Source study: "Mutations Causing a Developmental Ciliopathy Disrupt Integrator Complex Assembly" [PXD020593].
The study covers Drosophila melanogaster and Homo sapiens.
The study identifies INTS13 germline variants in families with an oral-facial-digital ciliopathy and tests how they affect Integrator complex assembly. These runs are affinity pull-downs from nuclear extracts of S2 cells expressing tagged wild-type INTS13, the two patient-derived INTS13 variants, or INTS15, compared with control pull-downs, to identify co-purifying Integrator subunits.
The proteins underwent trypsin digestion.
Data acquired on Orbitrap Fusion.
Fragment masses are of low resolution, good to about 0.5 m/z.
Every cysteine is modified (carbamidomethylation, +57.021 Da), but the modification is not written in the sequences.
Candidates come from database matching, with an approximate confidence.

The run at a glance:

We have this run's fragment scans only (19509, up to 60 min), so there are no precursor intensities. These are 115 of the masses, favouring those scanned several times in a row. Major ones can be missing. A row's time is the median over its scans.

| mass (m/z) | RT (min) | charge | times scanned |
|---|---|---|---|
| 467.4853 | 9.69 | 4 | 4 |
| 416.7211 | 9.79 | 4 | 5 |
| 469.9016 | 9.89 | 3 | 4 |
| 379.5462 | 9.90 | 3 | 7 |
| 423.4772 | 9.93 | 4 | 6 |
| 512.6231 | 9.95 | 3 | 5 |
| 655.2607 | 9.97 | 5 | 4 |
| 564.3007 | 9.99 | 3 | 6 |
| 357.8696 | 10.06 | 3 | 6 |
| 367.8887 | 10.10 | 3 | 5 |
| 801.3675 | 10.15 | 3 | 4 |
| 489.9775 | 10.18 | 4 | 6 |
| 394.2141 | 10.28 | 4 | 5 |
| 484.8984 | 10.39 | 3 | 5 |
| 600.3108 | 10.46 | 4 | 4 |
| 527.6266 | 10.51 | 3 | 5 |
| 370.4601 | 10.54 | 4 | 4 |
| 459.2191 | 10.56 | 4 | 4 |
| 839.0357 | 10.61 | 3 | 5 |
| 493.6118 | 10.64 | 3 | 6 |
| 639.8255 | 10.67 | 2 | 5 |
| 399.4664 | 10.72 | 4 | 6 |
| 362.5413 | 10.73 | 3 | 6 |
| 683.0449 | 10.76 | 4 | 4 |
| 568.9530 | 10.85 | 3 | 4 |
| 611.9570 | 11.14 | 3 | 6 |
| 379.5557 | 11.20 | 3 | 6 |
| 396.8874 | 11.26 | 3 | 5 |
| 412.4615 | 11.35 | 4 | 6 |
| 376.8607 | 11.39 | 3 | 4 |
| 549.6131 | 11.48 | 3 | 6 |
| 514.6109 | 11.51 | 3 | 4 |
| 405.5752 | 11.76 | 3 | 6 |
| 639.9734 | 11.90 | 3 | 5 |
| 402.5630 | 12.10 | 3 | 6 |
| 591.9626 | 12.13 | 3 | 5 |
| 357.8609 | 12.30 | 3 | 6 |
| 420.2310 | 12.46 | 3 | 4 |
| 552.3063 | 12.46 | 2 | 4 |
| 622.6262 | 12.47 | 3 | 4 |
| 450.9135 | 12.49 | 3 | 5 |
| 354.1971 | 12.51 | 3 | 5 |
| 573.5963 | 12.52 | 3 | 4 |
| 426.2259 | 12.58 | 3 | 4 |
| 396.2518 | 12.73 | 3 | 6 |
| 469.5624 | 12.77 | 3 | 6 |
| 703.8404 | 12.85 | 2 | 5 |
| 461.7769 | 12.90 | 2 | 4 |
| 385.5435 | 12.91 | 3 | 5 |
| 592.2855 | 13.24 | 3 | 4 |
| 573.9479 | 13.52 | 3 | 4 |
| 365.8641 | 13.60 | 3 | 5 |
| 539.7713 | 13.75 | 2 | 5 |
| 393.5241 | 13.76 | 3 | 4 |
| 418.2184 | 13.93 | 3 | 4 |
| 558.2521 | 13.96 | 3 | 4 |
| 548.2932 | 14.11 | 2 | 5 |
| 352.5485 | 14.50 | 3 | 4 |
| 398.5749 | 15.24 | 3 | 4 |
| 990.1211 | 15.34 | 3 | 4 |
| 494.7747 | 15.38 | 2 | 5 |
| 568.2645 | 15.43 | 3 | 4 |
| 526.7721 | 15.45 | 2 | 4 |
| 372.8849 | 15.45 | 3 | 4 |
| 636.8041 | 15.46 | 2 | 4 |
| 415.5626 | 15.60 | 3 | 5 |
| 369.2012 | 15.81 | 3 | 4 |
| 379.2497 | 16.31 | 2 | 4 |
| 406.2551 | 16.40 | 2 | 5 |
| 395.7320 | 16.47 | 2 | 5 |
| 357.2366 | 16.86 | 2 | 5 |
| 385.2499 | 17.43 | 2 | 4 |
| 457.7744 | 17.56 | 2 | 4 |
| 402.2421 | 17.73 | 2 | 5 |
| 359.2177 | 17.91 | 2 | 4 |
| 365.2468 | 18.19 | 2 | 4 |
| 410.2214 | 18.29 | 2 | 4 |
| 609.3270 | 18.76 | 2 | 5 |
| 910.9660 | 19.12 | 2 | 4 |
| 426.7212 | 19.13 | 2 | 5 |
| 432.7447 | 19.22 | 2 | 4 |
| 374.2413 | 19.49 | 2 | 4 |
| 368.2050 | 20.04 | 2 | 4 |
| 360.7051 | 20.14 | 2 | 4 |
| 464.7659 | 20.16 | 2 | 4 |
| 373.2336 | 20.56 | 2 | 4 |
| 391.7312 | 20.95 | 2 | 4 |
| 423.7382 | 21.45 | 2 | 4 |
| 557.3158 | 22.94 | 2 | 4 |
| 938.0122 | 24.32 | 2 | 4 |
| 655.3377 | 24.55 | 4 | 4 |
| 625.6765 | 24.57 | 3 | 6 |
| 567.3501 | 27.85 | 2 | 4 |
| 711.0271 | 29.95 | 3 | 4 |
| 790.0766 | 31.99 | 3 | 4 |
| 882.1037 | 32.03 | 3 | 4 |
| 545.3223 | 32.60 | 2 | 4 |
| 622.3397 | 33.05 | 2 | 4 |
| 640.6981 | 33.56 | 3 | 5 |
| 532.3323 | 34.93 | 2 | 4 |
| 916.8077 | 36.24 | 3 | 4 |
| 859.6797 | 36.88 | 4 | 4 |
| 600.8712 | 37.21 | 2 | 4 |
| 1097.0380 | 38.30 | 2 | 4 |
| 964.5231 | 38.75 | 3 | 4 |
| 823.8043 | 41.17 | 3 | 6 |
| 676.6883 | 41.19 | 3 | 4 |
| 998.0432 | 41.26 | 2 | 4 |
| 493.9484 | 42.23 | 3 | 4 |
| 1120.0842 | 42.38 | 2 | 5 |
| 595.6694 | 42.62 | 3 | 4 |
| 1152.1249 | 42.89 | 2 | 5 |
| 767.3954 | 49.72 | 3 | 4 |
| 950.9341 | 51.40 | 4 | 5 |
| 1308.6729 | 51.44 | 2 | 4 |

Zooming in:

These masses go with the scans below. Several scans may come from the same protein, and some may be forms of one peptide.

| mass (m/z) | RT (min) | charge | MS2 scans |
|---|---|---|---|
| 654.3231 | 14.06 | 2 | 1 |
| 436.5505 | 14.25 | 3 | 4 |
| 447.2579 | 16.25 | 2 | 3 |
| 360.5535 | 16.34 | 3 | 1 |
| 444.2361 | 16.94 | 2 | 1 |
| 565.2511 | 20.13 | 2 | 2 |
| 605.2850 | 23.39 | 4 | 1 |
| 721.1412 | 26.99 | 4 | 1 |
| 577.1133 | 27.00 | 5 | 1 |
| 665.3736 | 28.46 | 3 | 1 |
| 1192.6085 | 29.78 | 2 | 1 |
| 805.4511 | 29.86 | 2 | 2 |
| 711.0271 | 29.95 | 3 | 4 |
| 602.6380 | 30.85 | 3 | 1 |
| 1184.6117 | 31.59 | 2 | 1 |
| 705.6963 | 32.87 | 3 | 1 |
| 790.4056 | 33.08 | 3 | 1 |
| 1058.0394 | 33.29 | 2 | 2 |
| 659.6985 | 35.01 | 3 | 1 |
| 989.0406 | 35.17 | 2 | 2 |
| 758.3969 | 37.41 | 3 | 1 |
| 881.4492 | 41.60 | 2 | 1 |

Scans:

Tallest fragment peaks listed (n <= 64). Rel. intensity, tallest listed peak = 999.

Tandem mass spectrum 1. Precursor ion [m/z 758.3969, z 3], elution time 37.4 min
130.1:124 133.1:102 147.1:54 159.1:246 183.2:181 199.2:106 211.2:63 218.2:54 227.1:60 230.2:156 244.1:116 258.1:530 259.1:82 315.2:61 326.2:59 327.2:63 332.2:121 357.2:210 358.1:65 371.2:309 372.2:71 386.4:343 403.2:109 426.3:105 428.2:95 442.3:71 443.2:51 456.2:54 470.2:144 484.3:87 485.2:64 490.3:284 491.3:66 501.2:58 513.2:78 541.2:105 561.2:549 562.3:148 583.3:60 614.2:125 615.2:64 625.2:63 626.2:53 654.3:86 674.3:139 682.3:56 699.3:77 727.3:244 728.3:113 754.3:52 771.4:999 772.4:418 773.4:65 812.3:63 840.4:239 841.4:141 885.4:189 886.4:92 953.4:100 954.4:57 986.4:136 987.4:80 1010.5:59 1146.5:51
Peak annotations:
771.4  y8
561.2  y6
258.1  b2
772.4  y8 M+1
386.4  y8(2+)
371.2  b3
490.3  y5
159.1  immonium W
727.3  b6
840.4  b7
885.4  y9
562.3  y6 M+1
841.4  b7 M+1
674.3  y7
986.4  y10
332.2  y3
728.3  b6 M+1
403.2  y4
541.2  b5
953.4  b8
886.4  y9 M+1
484.3  b4
987.4  y10 M+1
699.3  a6
372.2  b3 M+1
491.3  y5 M+1
315.2  y3-17
954.4  b8 M+1
456.2  a4
218.2  y2
147.1  y1
754.3  y8-17
1146.5  y11
ID: WAIIGWLISSCTNPIASANAK
Probability correct: 0.99
Other candidates: none

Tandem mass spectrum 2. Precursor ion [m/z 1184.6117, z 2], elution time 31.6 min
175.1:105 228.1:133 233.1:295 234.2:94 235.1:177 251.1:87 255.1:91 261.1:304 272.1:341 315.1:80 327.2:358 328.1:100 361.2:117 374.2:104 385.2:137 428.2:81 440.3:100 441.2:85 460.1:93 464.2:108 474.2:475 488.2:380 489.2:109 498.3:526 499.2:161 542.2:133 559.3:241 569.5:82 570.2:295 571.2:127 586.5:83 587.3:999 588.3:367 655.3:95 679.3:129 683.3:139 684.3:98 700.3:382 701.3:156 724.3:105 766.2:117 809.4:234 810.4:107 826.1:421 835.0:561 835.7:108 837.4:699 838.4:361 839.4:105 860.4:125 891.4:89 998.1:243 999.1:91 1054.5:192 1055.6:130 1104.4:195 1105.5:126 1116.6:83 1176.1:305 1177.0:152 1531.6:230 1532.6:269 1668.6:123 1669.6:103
Peak annotations:
587.3  b5
837.4  b7
835.0  y14(2+) or b14(2+)
498.3  y4
700.3  y6 or b6
488.2  b4
588.3  b5 M+1
838.4  b7 M+1
272.1  y2
261.1  b2
570.2  b5-17
233.1  a2
1532.6  y13 M+1
998.1  y17(2+)
559.3  a5
809.4  a7
1531.6  y13
1104.4  y9
1054.5  y18(2+)
499.2  y4 M+1
683.3  b6-17 or y6-17
385.2  y3
571.2  b5-17 M+1
1105.5  y9 M+1
860.4  y7
1668.6  y14
766.2  y13(2+)
489.2  b4 M+1
175.1  y1
374.2  b3
1669.6  y14 M+1
460.1  a4
255.1  y2-17
891.4  y15(2+)
ID: FIINVIHPTNDMLCSDIIPR
Probability correct: 0.99
Other candidates: none

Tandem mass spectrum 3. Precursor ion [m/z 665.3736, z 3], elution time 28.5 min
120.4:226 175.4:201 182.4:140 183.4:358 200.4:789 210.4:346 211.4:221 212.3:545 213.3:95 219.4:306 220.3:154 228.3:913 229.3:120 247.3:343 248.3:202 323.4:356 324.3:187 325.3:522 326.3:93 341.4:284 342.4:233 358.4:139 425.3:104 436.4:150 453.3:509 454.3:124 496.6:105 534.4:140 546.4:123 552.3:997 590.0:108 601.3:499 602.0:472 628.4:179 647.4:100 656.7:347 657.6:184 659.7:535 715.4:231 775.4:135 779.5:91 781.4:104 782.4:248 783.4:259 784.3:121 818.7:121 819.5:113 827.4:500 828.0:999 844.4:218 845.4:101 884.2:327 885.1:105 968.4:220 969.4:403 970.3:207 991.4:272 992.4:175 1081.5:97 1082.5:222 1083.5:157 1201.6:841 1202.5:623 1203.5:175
Peak annotations:
552.3  b5
228.3  b2
1201.6  y10
1202.5  y10 M+1
659.7  precursor-18(3+)
827.4  y14(2+)
601.3  y10(2+)
884.2  y15(2+)
341.4  b3
991.4  y8
715.4  y6
844.4  y7
175.4  y1
628.4  y5
992.4  y8 M+1
534.4  b5-18
358.4  y6(2+)
775.4  b7-18
590.0  y15(3+)
496.6  y8(2+)
845.4  y7 M+1
647.4  b6-18
ID: QVIPNLQPLFESPKLDR
Probability correct: 0.99
Other candidates: none

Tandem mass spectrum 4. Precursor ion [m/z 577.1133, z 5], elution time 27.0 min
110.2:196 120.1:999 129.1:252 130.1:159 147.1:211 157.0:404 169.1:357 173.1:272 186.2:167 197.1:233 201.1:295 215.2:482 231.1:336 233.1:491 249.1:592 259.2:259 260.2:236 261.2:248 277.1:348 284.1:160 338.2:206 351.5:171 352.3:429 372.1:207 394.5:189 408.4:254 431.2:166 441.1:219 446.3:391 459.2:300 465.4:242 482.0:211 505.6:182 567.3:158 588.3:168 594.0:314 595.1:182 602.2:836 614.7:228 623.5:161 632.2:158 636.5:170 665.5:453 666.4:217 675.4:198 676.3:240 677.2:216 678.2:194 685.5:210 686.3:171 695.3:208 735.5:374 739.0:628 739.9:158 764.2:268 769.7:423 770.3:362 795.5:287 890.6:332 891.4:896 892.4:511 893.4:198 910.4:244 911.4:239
Peak annotations:
120.1  immonium F
891.4  y8
739.0  y13(2+)
249.1  a2
892.4  y8 M+1
665.5  y12(2+)
446.3  y8(2+)
770.3  y21(3+)
277.1  b2
795.5  y14(2+)
129.1  y1-18
147.1  y1
695.3  y6
372.1  b3-18
110.2  immonium H
567.3  y5
ID: EFLSPPAN(deam)HGQLLFTSLHPVQGHILK
Probability correct: 0.70
Other candidates: EFLSPPANHGQ(deam)LLFTSLHPVQGHILK [0.15]; another sequence or form [0.15]

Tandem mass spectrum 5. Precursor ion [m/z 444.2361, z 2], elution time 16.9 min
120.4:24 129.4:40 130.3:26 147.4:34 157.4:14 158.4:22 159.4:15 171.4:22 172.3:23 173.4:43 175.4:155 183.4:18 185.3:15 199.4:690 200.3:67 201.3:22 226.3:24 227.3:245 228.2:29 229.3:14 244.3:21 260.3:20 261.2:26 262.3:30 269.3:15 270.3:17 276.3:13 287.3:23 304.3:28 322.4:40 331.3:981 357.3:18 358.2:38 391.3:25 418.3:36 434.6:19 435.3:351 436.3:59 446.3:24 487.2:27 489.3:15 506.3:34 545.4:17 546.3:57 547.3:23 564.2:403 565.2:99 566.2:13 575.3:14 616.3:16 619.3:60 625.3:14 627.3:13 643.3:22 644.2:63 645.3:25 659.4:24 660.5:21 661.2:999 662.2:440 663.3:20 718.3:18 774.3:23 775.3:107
Peak annotations:
661.2  y5
331.3  y5(2+)
199.4  a2
662.2  y5 M+1
564.2  y4
227.3  b2
175.4  y1
565.2  y4 M+1
546.3  y4-18
418.3  y3-17
304.3  y2
287.3  y2-17
643.3  y5-18
ID: LLPEMER
Probability correct: 0.99
Other candidates: none

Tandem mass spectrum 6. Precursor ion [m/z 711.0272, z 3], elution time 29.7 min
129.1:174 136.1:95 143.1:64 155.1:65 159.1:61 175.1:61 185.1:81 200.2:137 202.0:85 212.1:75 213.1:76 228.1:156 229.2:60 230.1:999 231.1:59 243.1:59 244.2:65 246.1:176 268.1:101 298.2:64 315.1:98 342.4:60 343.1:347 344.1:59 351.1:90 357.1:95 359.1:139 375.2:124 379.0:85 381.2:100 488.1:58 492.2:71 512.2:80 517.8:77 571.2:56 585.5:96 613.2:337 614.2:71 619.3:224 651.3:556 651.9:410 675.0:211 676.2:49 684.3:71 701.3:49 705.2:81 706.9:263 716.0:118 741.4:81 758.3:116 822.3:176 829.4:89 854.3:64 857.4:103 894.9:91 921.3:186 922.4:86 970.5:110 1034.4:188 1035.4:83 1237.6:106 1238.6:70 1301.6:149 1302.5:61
Peak annotations:
230.1  b2
651.3  y11(2+)
343.1  b3
706.9  y12-18(2+)
675.0  y5
1034.4  y8
921.3  y7
822.3  y6
1301.6  y11
375.2  y3
716.0  y12(2+)
970.5  b17-17(2+) or b17-18(2+)
315.1  a3
136.1  immonium Y
357.1  y3-18
894.9  y15(2+)
351.1  b6(2+)
829.4  y14(2+)
202.0  a2
1035.4  y8 M+1
705.2  precursor-18(3+)
512.2  y4
517.8  y8(2+)
684.3  b6-17
1302.5  y11 M+1
175.1  y1
571.2  b5-17
676.2  y5 M+1
701.3  b6
ID: DNIMNIEPGILVM(ox)YHSIR
Probability correct: 0.99
Other candidates: none

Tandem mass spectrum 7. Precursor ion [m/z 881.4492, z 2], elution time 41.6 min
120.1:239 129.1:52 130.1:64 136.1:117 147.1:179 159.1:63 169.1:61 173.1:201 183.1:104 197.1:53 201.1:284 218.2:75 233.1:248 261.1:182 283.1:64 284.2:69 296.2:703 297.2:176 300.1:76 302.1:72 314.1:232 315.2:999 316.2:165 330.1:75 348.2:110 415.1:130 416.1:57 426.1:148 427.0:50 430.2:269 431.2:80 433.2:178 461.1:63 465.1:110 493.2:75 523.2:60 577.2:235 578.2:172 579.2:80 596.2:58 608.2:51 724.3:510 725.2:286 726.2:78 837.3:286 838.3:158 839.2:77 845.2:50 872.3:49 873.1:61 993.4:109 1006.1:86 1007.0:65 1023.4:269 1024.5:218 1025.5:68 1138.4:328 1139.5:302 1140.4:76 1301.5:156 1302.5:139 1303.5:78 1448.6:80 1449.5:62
Peak annotations:
315.2  y3
296.2  b3-18
724.3  y6
1138.4  y9
725.2  y6 M+1
837.3  y7
201.1  b2
1023.4  y8
430.2  y4
120.1  immonium F
577.2  y5
314.1  b3
1024.5  y8 M+1
173.1  a2
147.1  y1
433.2  a4
838.3  y7 M+1
1301.5  y10
1302.5  y10 M+1
136.1  immonium Y
183.1  b2-18
1448.6  y11
431.2  y4 M+1
218.2  y2
130.1  y1-17
461.1  b4
159.1  immonium W
1449.5  y11 M+1
596.2  a5
129.1  y1-18
872.3  precursor-18(2+)
ID: LSLFYDWLFFDPAK
Probability correct: 0.99
Other candidates: none

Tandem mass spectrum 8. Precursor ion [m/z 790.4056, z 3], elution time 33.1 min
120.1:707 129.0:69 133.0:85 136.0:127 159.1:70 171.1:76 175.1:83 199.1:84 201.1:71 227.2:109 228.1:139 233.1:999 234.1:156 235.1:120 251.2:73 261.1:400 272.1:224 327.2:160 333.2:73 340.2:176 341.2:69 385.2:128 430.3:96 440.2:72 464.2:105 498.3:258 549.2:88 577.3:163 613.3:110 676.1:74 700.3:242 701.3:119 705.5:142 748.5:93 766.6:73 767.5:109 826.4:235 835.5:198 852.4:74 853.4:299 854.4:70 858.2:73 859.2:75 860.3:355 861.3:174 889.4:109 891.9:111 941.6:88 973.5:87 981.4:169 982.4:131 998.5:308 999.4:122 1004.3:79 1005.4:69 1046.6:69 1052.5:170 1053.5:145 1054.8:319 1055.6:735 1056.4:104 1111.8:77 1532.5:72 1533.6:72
Compared with scan 2, this peptide measures about 0.99 Da heavier. Shared peaks include that scan's y1, y2, y3, y4, y7, y13(2+), y17(2+) and y18(2+).
Peak annotations:
233.1  a2
120.1  immonium F
261.1  b2
860.3  y7
1054.8  y18(2+)
998.5  y17(2+)
498.3  y4
700.3  y6 or b6
826.4  b14-18(2+) or y14-18(2+)
272.1  y2
835.5  y14(2+) or b14(2+)
861.3  y7 M+1
385.2  y3
891.9  y15(2+)
613.3  y5
941.6  y16(2+)
973.5  y8
175.1  y1
1111.8  y19(2+)
766.6  y13(2+)
ID: FIINVIHPTN(deam)DMLCSDIIPR
Probability correct: 0.90
Other candidates: none

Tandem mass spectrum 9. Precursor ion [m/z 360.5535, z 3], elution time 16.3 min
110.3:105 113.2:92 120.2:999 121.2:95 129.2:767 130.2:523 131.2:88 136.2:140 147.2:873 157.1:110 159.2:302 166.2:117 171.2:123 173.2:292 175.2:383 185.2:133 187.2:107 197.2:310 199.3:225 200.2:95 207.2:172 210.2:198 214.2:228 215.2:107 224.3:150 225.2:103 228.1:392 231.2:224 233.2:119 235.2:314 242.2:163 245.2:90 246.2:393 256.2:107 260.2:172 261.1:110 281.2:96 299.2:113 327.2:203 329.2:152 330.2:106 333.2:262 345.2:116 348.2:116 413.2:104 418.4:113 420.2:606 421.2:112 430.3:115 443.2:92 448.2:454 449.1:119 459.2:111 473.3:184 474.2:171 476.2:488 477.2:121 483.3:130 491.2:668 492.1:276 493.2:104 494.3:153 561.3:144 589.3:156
Peak annotations:
120.2  immonium F
147.2  y1
491.2  y5
420.2  y4
476.2  b4 or y9(2+)
246.2  y2
228.1  y2-18
492.1  y5 M+1
333.2  y3
242.2  b2
589.3  b5
329.2  b3
421.2  y4 M+1
ID: KISFLASSVK
Probability correct: 0.99
Other candidates: none

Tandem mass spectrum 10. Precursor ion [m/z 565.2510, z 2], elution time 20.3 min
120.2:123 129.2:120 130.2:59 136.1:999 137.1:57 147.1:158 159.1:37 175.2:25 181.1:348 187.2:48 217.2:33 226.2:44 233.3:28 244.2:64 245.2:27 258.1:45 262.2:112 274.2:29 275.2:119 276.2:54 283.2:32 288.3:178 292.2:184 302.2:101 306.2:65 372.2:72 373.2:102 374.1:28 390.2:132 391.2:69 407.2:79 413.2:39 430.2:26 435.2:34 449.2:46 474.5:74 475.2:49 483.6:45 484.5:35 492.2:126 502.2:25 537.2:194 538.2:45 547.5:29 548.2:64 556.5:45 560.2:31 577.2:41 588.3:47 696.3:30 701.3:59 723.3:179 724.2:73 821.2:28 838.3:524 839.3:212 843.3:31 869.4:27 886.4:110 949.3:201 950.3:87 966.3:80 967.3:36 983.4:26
Peak annotations:
838.3  y6
839.3  y6 M+1
949.3  y7-17
537.2  y4
292.2  b2
723.3  y5
147.1  y1
390.2  y3
120.2  immonium F
275.2  b2-17
262.2  y2
373.2  y3-17
950.3  y7-17 M+1
966.3  b7-17 or y7
407.2  b3
724.2  y5 M+1
372.2  y3-18
244.2  y2-18
538.2  y4 M+1
159.1  immonium W
274.2  b2-18
821.2  y6-17
374.1  y3-17 M+1
983.4  b7
ID: YQDWFQDK
Probability correct: 0.99
Other candidates: none

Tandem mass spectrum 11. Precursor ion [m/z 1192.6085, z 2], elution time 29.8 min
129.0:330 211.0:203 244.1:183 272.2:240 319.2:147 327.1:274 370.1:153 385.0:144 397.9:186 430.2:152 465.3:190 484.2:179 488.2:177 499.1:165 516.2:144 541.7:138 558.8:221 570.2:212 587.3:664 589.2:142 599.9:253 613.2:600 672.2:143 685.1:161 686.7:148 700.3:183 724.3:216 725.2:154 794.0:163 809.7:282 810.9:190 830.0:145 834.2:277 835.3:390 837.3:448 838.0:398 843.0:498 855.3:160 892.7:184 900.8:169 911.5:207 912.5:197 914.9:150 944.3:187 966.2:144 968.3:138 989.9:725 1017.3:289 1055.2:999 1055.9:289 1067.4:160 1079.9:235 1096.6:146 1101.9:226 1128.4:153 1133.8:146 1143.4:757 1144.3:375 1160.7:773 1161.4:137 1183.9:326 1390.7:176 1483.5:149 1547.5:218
Compared with scan 2, the neutral mass is about 15.99 Da heavier. Recurring here: that scan's b4, b5, b7, y2 and y3. Moved by the same mass: that scan's y13 to 1547.5.
Peak annotations:
587.3  b5
613.2  y5
843.0  y14(2+) or b14(2+)
837.3  b7
1183.9  precursor-18(2+)
1017.3  b9-18
272.2  y2
1547.5  y13
570.2  b5-17
700.3  b6 or y6
488.2  b4
385.0  y3
672.2  a6
ID: FIINVIHPTNDM(ox)LCSDIIPR
Probability correct: 0.90
Other candidates: none

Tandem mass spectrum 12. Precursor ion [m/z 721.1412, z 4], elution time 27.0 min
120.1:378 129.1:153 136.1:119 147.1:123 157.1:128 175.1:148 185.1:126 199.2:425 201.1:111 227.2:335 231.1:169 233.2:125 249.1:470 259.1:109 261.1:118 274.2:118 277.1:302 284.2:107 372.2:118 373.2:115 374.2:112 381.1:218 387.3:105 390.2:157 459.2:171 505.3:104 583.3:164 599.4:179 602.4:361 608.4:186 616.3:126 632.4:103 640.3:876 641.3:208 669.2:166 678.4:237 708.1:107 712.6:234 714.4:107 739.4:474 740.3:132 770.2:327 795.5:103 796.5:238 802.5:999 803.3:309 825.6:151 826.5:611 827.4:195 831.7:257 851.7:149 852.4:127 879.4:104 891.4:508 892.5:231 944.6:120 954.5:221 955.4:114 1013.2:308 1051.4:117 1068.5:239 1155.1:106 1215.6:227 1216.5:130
Peak annotations:
802.5  y22(3+)
891.4  y8
249.1  a2
120.1  immonium F
770.2  y21(3+)
1013.2  y18(2+)
277.1  b2
678.4  y6-17
892.5  y8 M+1
459.2  b4-18
390.2  b3
129.1  y1-18
852.4  y15(2+)
147.1  y1
944.6  y17(2+)
372.2  b3-18
1051.4  b10
259.1  b2-18
714.4  y19(3+) or a7
284.2  y5(2+)
1155.1  y21(2+)
795.5  y14(2+)
ID: EFLSPPAN(deam)HGQLLFTSLHPVQGHILK
Probability correct: 0.50
Other candidates: EFLSPPANHGQLLFTSLHPVQ(deam)GHILK [0.30]; EFLSPPANHGQLLFTSLHPVQGHILK isolated at M+1 [0.05]

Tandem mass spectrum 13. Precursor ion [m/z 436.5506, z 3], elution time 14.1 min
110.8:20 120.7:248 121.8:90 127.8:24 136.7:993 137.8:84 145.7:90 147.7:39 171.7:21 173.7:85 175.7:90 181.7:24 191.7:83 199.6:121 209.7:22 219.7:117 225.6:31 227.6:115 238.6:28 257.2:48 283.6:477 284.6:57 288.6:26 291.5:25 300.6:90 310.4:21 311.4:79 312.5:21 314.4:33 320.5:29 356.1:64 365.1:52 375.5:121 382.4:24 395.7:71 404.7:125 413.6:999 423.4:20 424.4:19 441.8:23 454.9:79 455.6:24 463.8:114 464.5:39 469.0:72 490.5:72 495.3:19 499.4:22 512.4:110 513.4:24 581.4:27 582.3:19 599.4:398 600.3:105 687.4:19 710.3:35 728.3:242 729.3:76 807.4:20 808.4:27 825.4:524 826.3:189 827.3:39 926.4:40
Peak annotations:
413.6  y7(2+)
825.4  y7
599.4  y5
728.3  y6
826.3  y7 M+1
375.5  y3
463.8  y8(2+)
512.4  y4
600.3  y5 M+1
300.6  y5(2+)
191.7  b3(2+)
729.3  y6 M+1
513.4  y4 M+1
499.4  y9(2+)
ID: YFATPESHSLR
Probability correct: 0.99
Other candidates: none

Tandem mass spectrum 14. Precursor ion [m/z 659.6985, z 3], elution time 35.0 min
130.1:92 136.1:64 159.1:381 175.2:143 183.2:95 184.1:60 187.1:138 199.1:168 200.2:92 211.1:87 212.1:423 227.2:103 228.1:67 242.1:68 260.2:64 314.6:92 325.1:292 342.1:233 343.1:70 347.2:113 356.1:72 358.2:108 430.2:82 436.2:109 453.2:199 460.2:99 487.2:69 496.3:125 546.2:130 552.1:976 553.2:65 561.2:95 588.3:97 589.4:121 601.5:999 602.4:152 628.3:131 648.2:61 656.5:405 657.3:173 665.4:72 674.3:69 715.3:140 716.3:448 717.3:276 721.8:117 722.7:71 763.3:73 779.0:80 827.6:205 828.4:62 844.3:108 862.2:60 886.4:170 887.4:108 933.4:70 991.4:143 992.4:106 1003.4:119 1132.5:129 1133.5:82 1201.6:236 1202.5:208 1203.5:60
Against scan 3, this peptide measures about 17.03 Da lighter. The peaks in common include that scan's y6, y6(2+), y7, y8, y8(2+), y10, y10(2+) and y14(2+). Moved by the same mass: scan 3's b2 to 211.1.
Peak annotations:
601.5  y10(2+)
552.1  y14(3+)
656.5  y11-18(2+)
1201.6  y10
1202.5  y10 M+1
827.6  y14(2+)
175.2  y1
991.4  y8
715.3  y6
628.3  y5
496.3  y8(2+)
721.8  y12(2+)
844.3  y7
358.2  y6(2+)
992.4  y8 M+1
211.1  b2
779.0  y13(2+) or b14-18(2+)
665.4  y11(2+)
933.4  y16(2+)
487.2  y8-18(2+)
648.2  b6
ID: (pyro)-QVIPNLQPLFESPKLDR
Probability correct: 0.99
Other candidates: none

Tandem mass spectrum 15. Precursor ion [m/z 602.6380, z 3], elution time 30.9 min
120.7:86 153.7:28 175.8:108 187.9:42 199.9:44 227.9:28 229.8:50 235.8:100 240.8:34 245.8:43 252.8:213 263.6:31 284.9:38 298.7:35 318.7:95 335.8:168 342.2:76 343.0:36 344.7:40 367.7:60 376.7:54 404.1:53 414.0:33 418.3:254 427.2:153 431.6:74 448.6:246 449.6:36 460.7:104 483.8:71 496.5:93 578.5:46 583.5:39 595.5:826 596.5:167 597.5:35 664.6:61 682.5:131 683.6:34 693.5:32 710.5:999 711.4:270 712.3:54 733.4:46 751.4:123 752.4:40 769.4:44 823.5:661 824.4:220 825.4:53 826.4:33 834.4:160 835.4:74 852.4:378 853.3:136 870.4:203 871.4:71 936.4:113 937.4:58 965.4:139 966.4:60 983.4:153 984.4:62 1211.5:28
Peak annotations:
710.5  y5
595.5  y4 or b5
823.5  y6
711.4  y5 M+1
448.6  y3
824.4  y6 M+1
870.4  b8
983.4  b9
682.5  b6
936.4  y7
496.5  b4
871.4  b8 M+1
984.4  b9 M+1
664.6  b6-18
937.4  y7 M+1
769.4  b7
449.6  y3 M+1
683.6  b6 M+1
693.5  y5-17
ID: NHPFVSSTLLDFLCR
Probability correct: 0.99
Other candidates: none

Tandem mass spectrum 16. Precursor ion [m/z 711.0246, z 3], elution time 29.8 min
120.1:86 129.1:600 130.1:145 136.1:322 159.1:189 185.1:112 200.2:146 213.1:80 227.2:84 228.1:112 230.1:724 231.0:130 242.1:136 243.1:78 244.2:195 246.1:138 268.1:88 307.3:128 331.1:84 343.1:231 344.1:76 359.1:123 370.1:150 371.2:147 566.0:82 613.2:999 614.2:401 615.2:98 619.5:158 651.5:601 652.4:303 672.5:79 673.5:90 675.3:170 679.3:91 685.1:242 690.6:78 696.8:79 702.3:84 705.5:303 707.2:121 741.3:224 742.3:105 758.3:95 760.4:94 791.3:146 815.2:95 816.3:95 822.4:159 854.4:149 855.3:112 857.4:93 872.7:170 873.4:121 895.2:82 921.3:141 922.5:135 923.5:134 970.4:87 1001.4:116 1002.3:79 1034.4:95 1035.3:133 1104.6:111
The same precursor as scan 6 and at about the same time. Recurring here: scan 6's b2, b3, y5, y6, y7, y8, y11(2+) and y15(2+).
Peak annotations:
230.1  b2
651.5  y11(2+)
136.1  immonium Y
343.1  b3
675.3  y5
822.4  y6
921.3  y7
1034.4  y8
895.2  y15(2+)
ID: DNIMNIEPGILVM(ox)YHSIR
Probability correct: 0.90
Other candidates: none

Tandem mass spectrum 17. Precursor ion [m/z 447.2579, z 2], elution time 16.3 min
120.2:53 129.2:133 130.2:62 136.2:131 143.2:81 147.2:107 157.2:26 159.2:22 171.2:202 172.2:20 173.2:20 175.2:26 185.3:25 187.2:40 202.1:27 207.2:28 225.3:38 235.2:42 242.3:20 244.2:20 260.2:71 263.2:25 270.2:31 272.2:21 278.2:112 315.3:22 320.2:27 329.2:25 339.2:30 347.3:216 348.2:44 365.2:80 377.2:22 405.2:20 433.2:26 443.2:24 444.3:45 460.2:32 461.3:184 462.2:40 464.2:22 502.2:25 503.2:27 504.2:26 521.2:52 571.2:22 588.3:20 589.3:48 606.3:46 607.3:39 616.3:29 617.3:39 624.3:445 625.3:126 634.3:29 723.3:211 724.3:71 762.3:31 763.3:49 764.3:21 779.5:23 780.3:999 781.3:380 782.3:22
Peak annotations:
780.3  y7
624.3  y5
781.3  y7 M+1
347.3  y3
723.3  y6
171.2  b2
461.3  y4
129.2  y1-18
136.2  immonium Y
625.3  y5 M+1
147.2  y1
143.2  a2
724.3  y6 M+1
260.2  y2
444.3  y4-17
462.2  y4 M+1
617.3  b6-17
270.2  b3
762.3  y7-18
634.3  b6
616.3  b6-18
433.2  b4
329.2  y3-18
443.2  y4-18
ID: IGVYNSLK
Probability correct: 0.99
Other candidates: none

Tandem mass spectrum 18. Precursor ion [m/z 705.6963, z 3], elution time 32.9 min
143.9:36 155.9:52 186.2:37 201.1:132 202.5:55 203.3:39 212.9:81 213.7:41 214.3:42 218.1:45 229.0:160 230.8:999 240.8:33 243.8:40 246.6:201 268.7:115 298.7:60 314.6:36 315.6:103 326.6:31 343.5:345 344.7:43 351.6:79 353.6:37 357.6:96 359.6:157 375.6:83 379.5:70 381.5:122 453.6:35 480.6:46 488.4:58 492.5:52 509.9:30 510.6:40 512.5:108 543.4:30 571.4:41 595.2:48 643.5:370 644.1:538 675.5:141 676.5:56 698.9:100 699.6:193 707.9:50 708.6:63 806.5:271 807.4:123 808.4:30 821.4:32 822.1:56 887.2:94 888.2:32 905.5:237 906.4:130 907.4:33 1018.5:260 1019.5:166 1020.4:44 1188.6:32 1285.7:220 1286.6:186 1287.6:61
Compared with scan 16, this peptide measures about 15.98 Da lighter. The peaks in common include that scan's b3 and y5. Moved by the same mass, divided by the ion's charge: that scan's y6 to 806.5, y7 to 905.5, y8 to 1018.5, y11(2+) to 643.5, y15(2+) to 887.2.
Peak annotations:
643.5  y11(2+)
343.5  b3
806.5  y6
1018.5  y8
905.5  y7
1285.7  y11
1286.6  y11 M+1
1019.5  y8 M+1
675.5  y5
906.4  y7 M+1
807.4  y6 M+1
512.5  y4
698.9  y12-18(2+)
887.2  y15(2+)
375.6  y3
676.5  y5 M+1
707.9  y12(2+)
595.2  y10(2+)
571.4  b5-17
821.4  y14(2+)
1188.6  y10
ID: DNIMNIEPGILVMYHSIR
Probability correct: 0.99
Other candidates: none

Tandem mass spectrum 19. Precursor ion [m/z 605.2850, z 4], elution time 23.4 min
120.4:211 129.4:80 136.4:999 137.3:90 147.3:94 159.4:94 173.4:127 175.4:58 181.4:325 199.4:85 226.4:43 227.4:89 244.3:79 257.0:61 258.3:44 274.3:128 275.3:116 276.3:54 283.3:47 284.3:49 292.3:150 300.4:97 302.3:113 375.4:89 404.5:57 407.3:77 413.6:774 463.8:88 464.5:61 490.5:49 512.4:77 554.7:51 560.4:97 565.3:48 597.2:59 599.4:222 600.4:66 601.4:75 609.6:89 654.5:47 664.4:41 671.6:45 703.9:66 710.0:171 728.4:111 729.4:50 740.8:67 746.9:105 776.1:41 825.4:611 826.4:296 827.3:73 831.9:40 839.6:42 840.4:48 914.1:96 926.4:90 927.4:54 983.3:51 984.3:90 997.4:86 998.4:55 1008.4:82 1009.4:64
Relative to scan 13, this peptide measures about 1110.48 Da heavier. Shared peaks include scan 13's y3, y4, y5, y5(2+), y6, y7, y7(2+) and y8(2+). Shifted by that mass, divided by the ion's charge: scan 13's b3(2+) to 746.9 (b11(2+) here).
Peak annotations:
136.4  immonium Y
413.6  y7(2+)
825.4  y7
826.4  y7 M+1
599.4  y5
292.3  b2
728.4  y6
746.9  b11(2+)
300.4  y5(2+)
560.4  y14(3+)
159.4  immonium W
926.4  y8
375.4  y3
609.6  y15(3+)
463.8  y8(2+)
997.4  y9
512.4  y4
407.3  b3
600.4  y5 M+1
998.4  y9 M+1
927.4  y8 M+1
983.3  b7
729.4  y6 M+1
654.5  y11(2+)
776.1  y13(2+)
ID: YQDWFQDKYFATPESHSLR
Probability correct: 0.99
Other candidates: none

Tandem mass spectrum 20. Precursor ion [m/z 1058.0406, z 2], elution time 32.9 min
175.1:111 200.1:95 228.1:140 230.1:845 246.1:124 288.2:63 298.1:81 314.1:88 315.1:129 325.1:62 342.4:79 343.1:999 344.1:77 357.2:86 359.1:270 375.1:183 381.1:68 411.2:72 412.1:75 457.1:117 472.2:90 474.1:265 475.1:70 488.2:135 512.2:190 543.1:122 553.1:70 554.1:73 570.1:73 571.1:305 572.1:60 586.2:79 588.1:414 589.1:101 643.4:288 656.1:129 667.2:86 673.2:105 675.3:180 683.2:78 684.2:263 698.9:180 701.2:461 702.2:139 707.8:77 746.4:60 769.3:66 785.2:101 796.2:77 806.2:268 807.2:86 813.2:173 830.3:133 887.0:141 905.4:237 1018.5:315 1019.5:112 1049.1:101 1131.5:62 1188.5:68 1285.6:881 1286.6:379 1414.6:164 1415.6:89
The same neutral mass as scan 18, at another charge and at about the same time. Recurring here: that scan's y6, y7, y8, y10, y11, y11(2+), y12(2+) and y15(2+).
Peak annotations:
343.1  b3
1285.6  y11
230.1  b2
701.2  b6
588.1  b5
1286.6  y11 M+1
1018.5  y8
571.1  b5-17
643.4  y11(2+)
806.2  y6
474.1  b4
684.2  b6-17
905.4  y7
512.2  y4
375.1  y3
698.9  y12-18(2+)
675.3  y5
813.2  b7-17
1414.6  y12
887.0  y15(2+)
702.2  b6 M+1
830.3  b7
315.1  a3
457.1  b4-17
1019.5  y8 M+1
175.1  y1
673.2  a6
1049.1  precursor-18(2+)
589.1  b5 M+1
1415.6  y12 M+1
357.2  y3-18
807.2  y6 M+1
683.2  b6-18
707.8  y12(2+)
570.1  b5-18
475.1  b4 M+1
1188.5  y10
288.2  y2
325.1  b3-18
1131.5  y9
572.1  b5-17 M+1
ID: DNIMNIEPGILVMYHSIR
Probability correct: 0.99
Other candidates: none

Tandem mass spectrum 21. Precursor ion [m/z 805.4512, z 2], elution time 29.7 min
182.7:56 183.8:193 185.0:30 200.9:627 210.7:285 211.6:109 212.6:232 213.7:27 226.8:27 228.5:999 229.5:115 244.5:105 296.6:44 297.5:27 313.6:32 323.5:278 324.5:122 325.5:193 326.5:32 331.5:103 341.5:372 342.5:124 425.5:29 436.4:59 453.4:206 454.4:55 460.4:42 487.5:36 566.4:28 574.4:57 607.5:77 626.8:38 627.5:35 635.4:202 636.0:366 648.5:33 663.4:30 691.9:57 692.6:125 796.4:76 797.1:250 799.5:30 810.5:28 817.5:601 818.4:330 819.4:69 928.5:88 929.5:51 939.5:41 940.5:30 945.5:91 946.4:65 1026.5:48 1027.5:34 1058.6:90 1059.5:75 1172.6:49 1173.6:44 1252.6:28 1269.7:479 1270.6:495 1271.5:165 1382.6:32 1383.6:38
Relative to scan 3, the neutral mass is about 384.21 Da lighter. The peaks in common include scan 3's b2 and b3. Shifted by that mass: that scan's y5 to 244.5 (y2 here), y6 to 331.5 (y3 here), y7 to 460.4 (y4 here), y8 to 607.5 (y5 here), y10 to 817.5 (y7 here).
Peak annotations:
228.5  b2
817.5  y7
1269.7  y11
341.5  b3
818.4  y7 M+1
323.5  b3-18
244.5  y2
331.5  y3
945.5  y8
1058.6  y9
607.5  y5
1059.5  y9 M+1
946.4  y8 M+1
460.4  y4
648.5  b6-17
ID: QVIPNLQPLFESPK
Probability correct: 0.98
Other candidates: none

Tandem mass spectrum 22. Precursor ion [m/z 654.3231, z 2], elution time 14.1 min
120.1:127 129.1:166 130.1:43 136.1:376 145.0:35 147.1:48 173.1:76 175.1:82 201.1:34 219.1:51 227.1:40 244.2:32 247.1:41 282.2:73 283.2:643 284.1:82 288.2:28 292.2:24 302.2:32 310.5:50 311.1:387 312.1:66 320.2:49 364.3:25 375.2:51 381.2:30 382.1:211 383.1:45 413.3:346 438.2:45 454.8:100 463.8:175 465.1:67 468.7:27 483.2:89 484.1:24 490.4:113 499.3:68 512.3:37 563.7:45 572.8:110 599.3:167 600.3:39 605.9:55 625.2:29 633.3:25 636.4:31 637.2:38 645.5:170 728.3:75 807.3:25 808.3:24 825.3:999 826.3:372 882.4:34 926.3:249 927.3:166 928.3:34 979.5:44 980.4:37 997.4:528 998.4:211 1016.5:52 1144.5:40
Same neutral mass as scan 13, in a different charge state and at about the same time. Shared peaks include that scan's y3, y4, y5, y6, y7, y7(2+), y8(2+) and y9(2+).
Peak annotations:
825.3  y7
283.2  a2
997.4  y9
311.1  b2
826.3  y7 M+1
413.3  y7(2+)
926.3  y8
998.4  y9 M+1
382.1  b3
463.8  y8(2+)
645.5  precursor-18(2+)
599.3  y5
927.3  y8 M+1
120.1  immonium F
490.4  y9-18(2+)
572.8  y10(2+)
454.8  y8-18(2+)
483.2  b4
175.1  y1
728.3  y6
499.3  y9(2+)
465.1  b4-18
375.2  y3
383.1  b3 M+1
979.5  y9-18
1144.5  y10
600.3  y5 M+1
512.3  y4
288.2  y2
807.3  y7-18
484.1  b4 M+1
ID: YFATPESHSLR
Probability correct: 0.99
Other candidates: none

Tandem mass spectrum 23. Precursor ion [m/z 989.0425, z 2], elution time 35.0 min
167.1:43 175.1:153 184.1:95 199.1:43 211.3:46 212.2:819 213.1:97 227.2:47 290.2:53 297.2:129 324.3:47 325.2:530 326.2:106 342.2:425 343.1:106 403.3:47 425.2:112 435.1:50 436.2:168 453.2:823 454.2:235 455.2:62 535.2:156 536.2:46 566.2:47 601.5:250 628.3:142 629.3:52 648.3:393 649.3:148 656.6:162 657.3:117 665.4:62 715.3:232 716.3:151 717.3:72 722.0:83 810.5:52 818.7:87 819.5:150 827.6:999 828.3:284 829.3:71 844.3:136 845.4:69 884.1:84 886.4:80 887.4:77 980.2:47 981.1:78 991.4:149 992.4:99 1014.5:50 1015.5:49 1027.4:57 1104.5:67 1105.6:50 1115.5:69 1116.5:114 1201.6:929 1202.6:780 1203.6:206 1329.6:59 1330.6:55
Same neutral mass as scan 14, in a different charge state and at about the same time. Shared peaks include that scan's y6, y7, y8, y10, y10(2+), y11(2+), y12(2+) and y14(2+).
Peak annotations:
827.6  y14(2+)
1201.6  y10
1202.6  y10 M+1
648.3  b6
601.5  y10(2+)
715.3  y6
535.2  b5
175.1  y1
991.4  y8
649.3  b6 M+1
628.3  y5
844.3  y7
1116.5  b10-17
992.4  y8 M+1
884.1  y15(2+)
722.0  y12(2+)
1115.5  b10-18
1104.5  y9
665.4  y11(2+)
1329.6  y11
1330.6  y11 M+1
290.2  y2
629.3  y5 M+1
324.3  b3
536.2  b5 M+1
ID: (pyro)-QVIPNLQPLFESPKLDR
Probability correct: 0.99
Other candidates: none

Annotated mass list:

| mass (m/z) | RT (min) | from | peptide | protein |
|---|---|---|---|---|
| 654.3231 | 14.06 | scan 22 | YFATPESHSLR | IntS3 |
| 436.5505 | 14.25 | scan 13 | YFATPESHSLR | IntS3 |
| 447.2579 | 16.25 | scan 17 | IGVYNSLK | IntS3 |
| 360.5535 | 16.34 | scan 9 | KISFLASSVK | IntS3 |
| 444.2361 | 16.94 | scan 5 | LLPEMER | IntS3 |
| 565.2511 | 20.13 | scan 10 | YQDWFQDK | IntS3 |
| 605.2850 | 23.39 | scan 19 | YQDWFQDKYFATPESHSLR | IntS3 |
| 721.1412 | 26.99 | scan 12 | EFLSPPAN(deam)HGQLLFTSLHPVQGHILK (modification uncertain) | IntS3 |
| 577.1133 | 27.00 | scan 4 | EFLSPPAN(deam)HGQLLFTSLHPVQGHILK (site uncertain) | IntS3 |
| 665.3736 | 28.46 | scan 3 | QVIPNLQPLFESPKLDR | IntS3 |
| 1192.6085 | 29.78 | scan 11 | FIINVIHPTNDM(ox)LCSDIIPR | IntS3 |
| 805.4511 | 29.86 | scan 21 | QVIPNLQPLFESPK | IntS3 |
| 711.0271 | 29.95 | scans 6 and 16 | DNIMNIEPGILVM(ox)YHSIR | IntS3 |
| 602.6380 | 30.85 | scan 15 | NHPFVSSTLLDFLCR | IntS3 |
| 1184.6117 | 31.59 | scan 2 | FIINVIHPTNDMLCSDIIPR | IntS3 |
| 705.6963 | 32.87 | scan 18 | DNIMNIEPGILVMYHSIR | IntS3 |
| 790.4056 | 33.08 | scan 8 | FIINVIHPTN(deam)DMLCSDIIPR | IntS3 |
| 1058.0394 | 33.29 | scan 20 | DNIMNIEPGILVMYHSIR | IntS3 |
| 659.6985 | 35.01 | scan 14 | (pyro)-QVIPNLQPLFESPKLDR | IntS3 |
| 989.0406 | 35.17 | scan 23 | (pyro)-QVIPNLQPLFESPKLDR | IntS3 |
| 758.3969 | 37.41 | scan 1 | WAIIGWLISSCTNPIASANAK | IntS3 |
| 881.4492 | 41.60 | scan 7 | LSLFYDWLFFDPAK | IntS3 |

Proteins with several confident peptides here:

- Scans 1, 2, 3, 4, 5, 6, 7, 8, 9, 10, 11, 12, 13, 14, 15, 16, 17, 18, 19, 20, 21, 22 and 23: 14 peptides of Integrator complex subunit 3 (IntS3, Q7PLS8, Drosophila melanogaster). These scans cover residues 282-298, 305-323, 329-416, 431-438, 444-460 and 472-497 of its 1068 residues.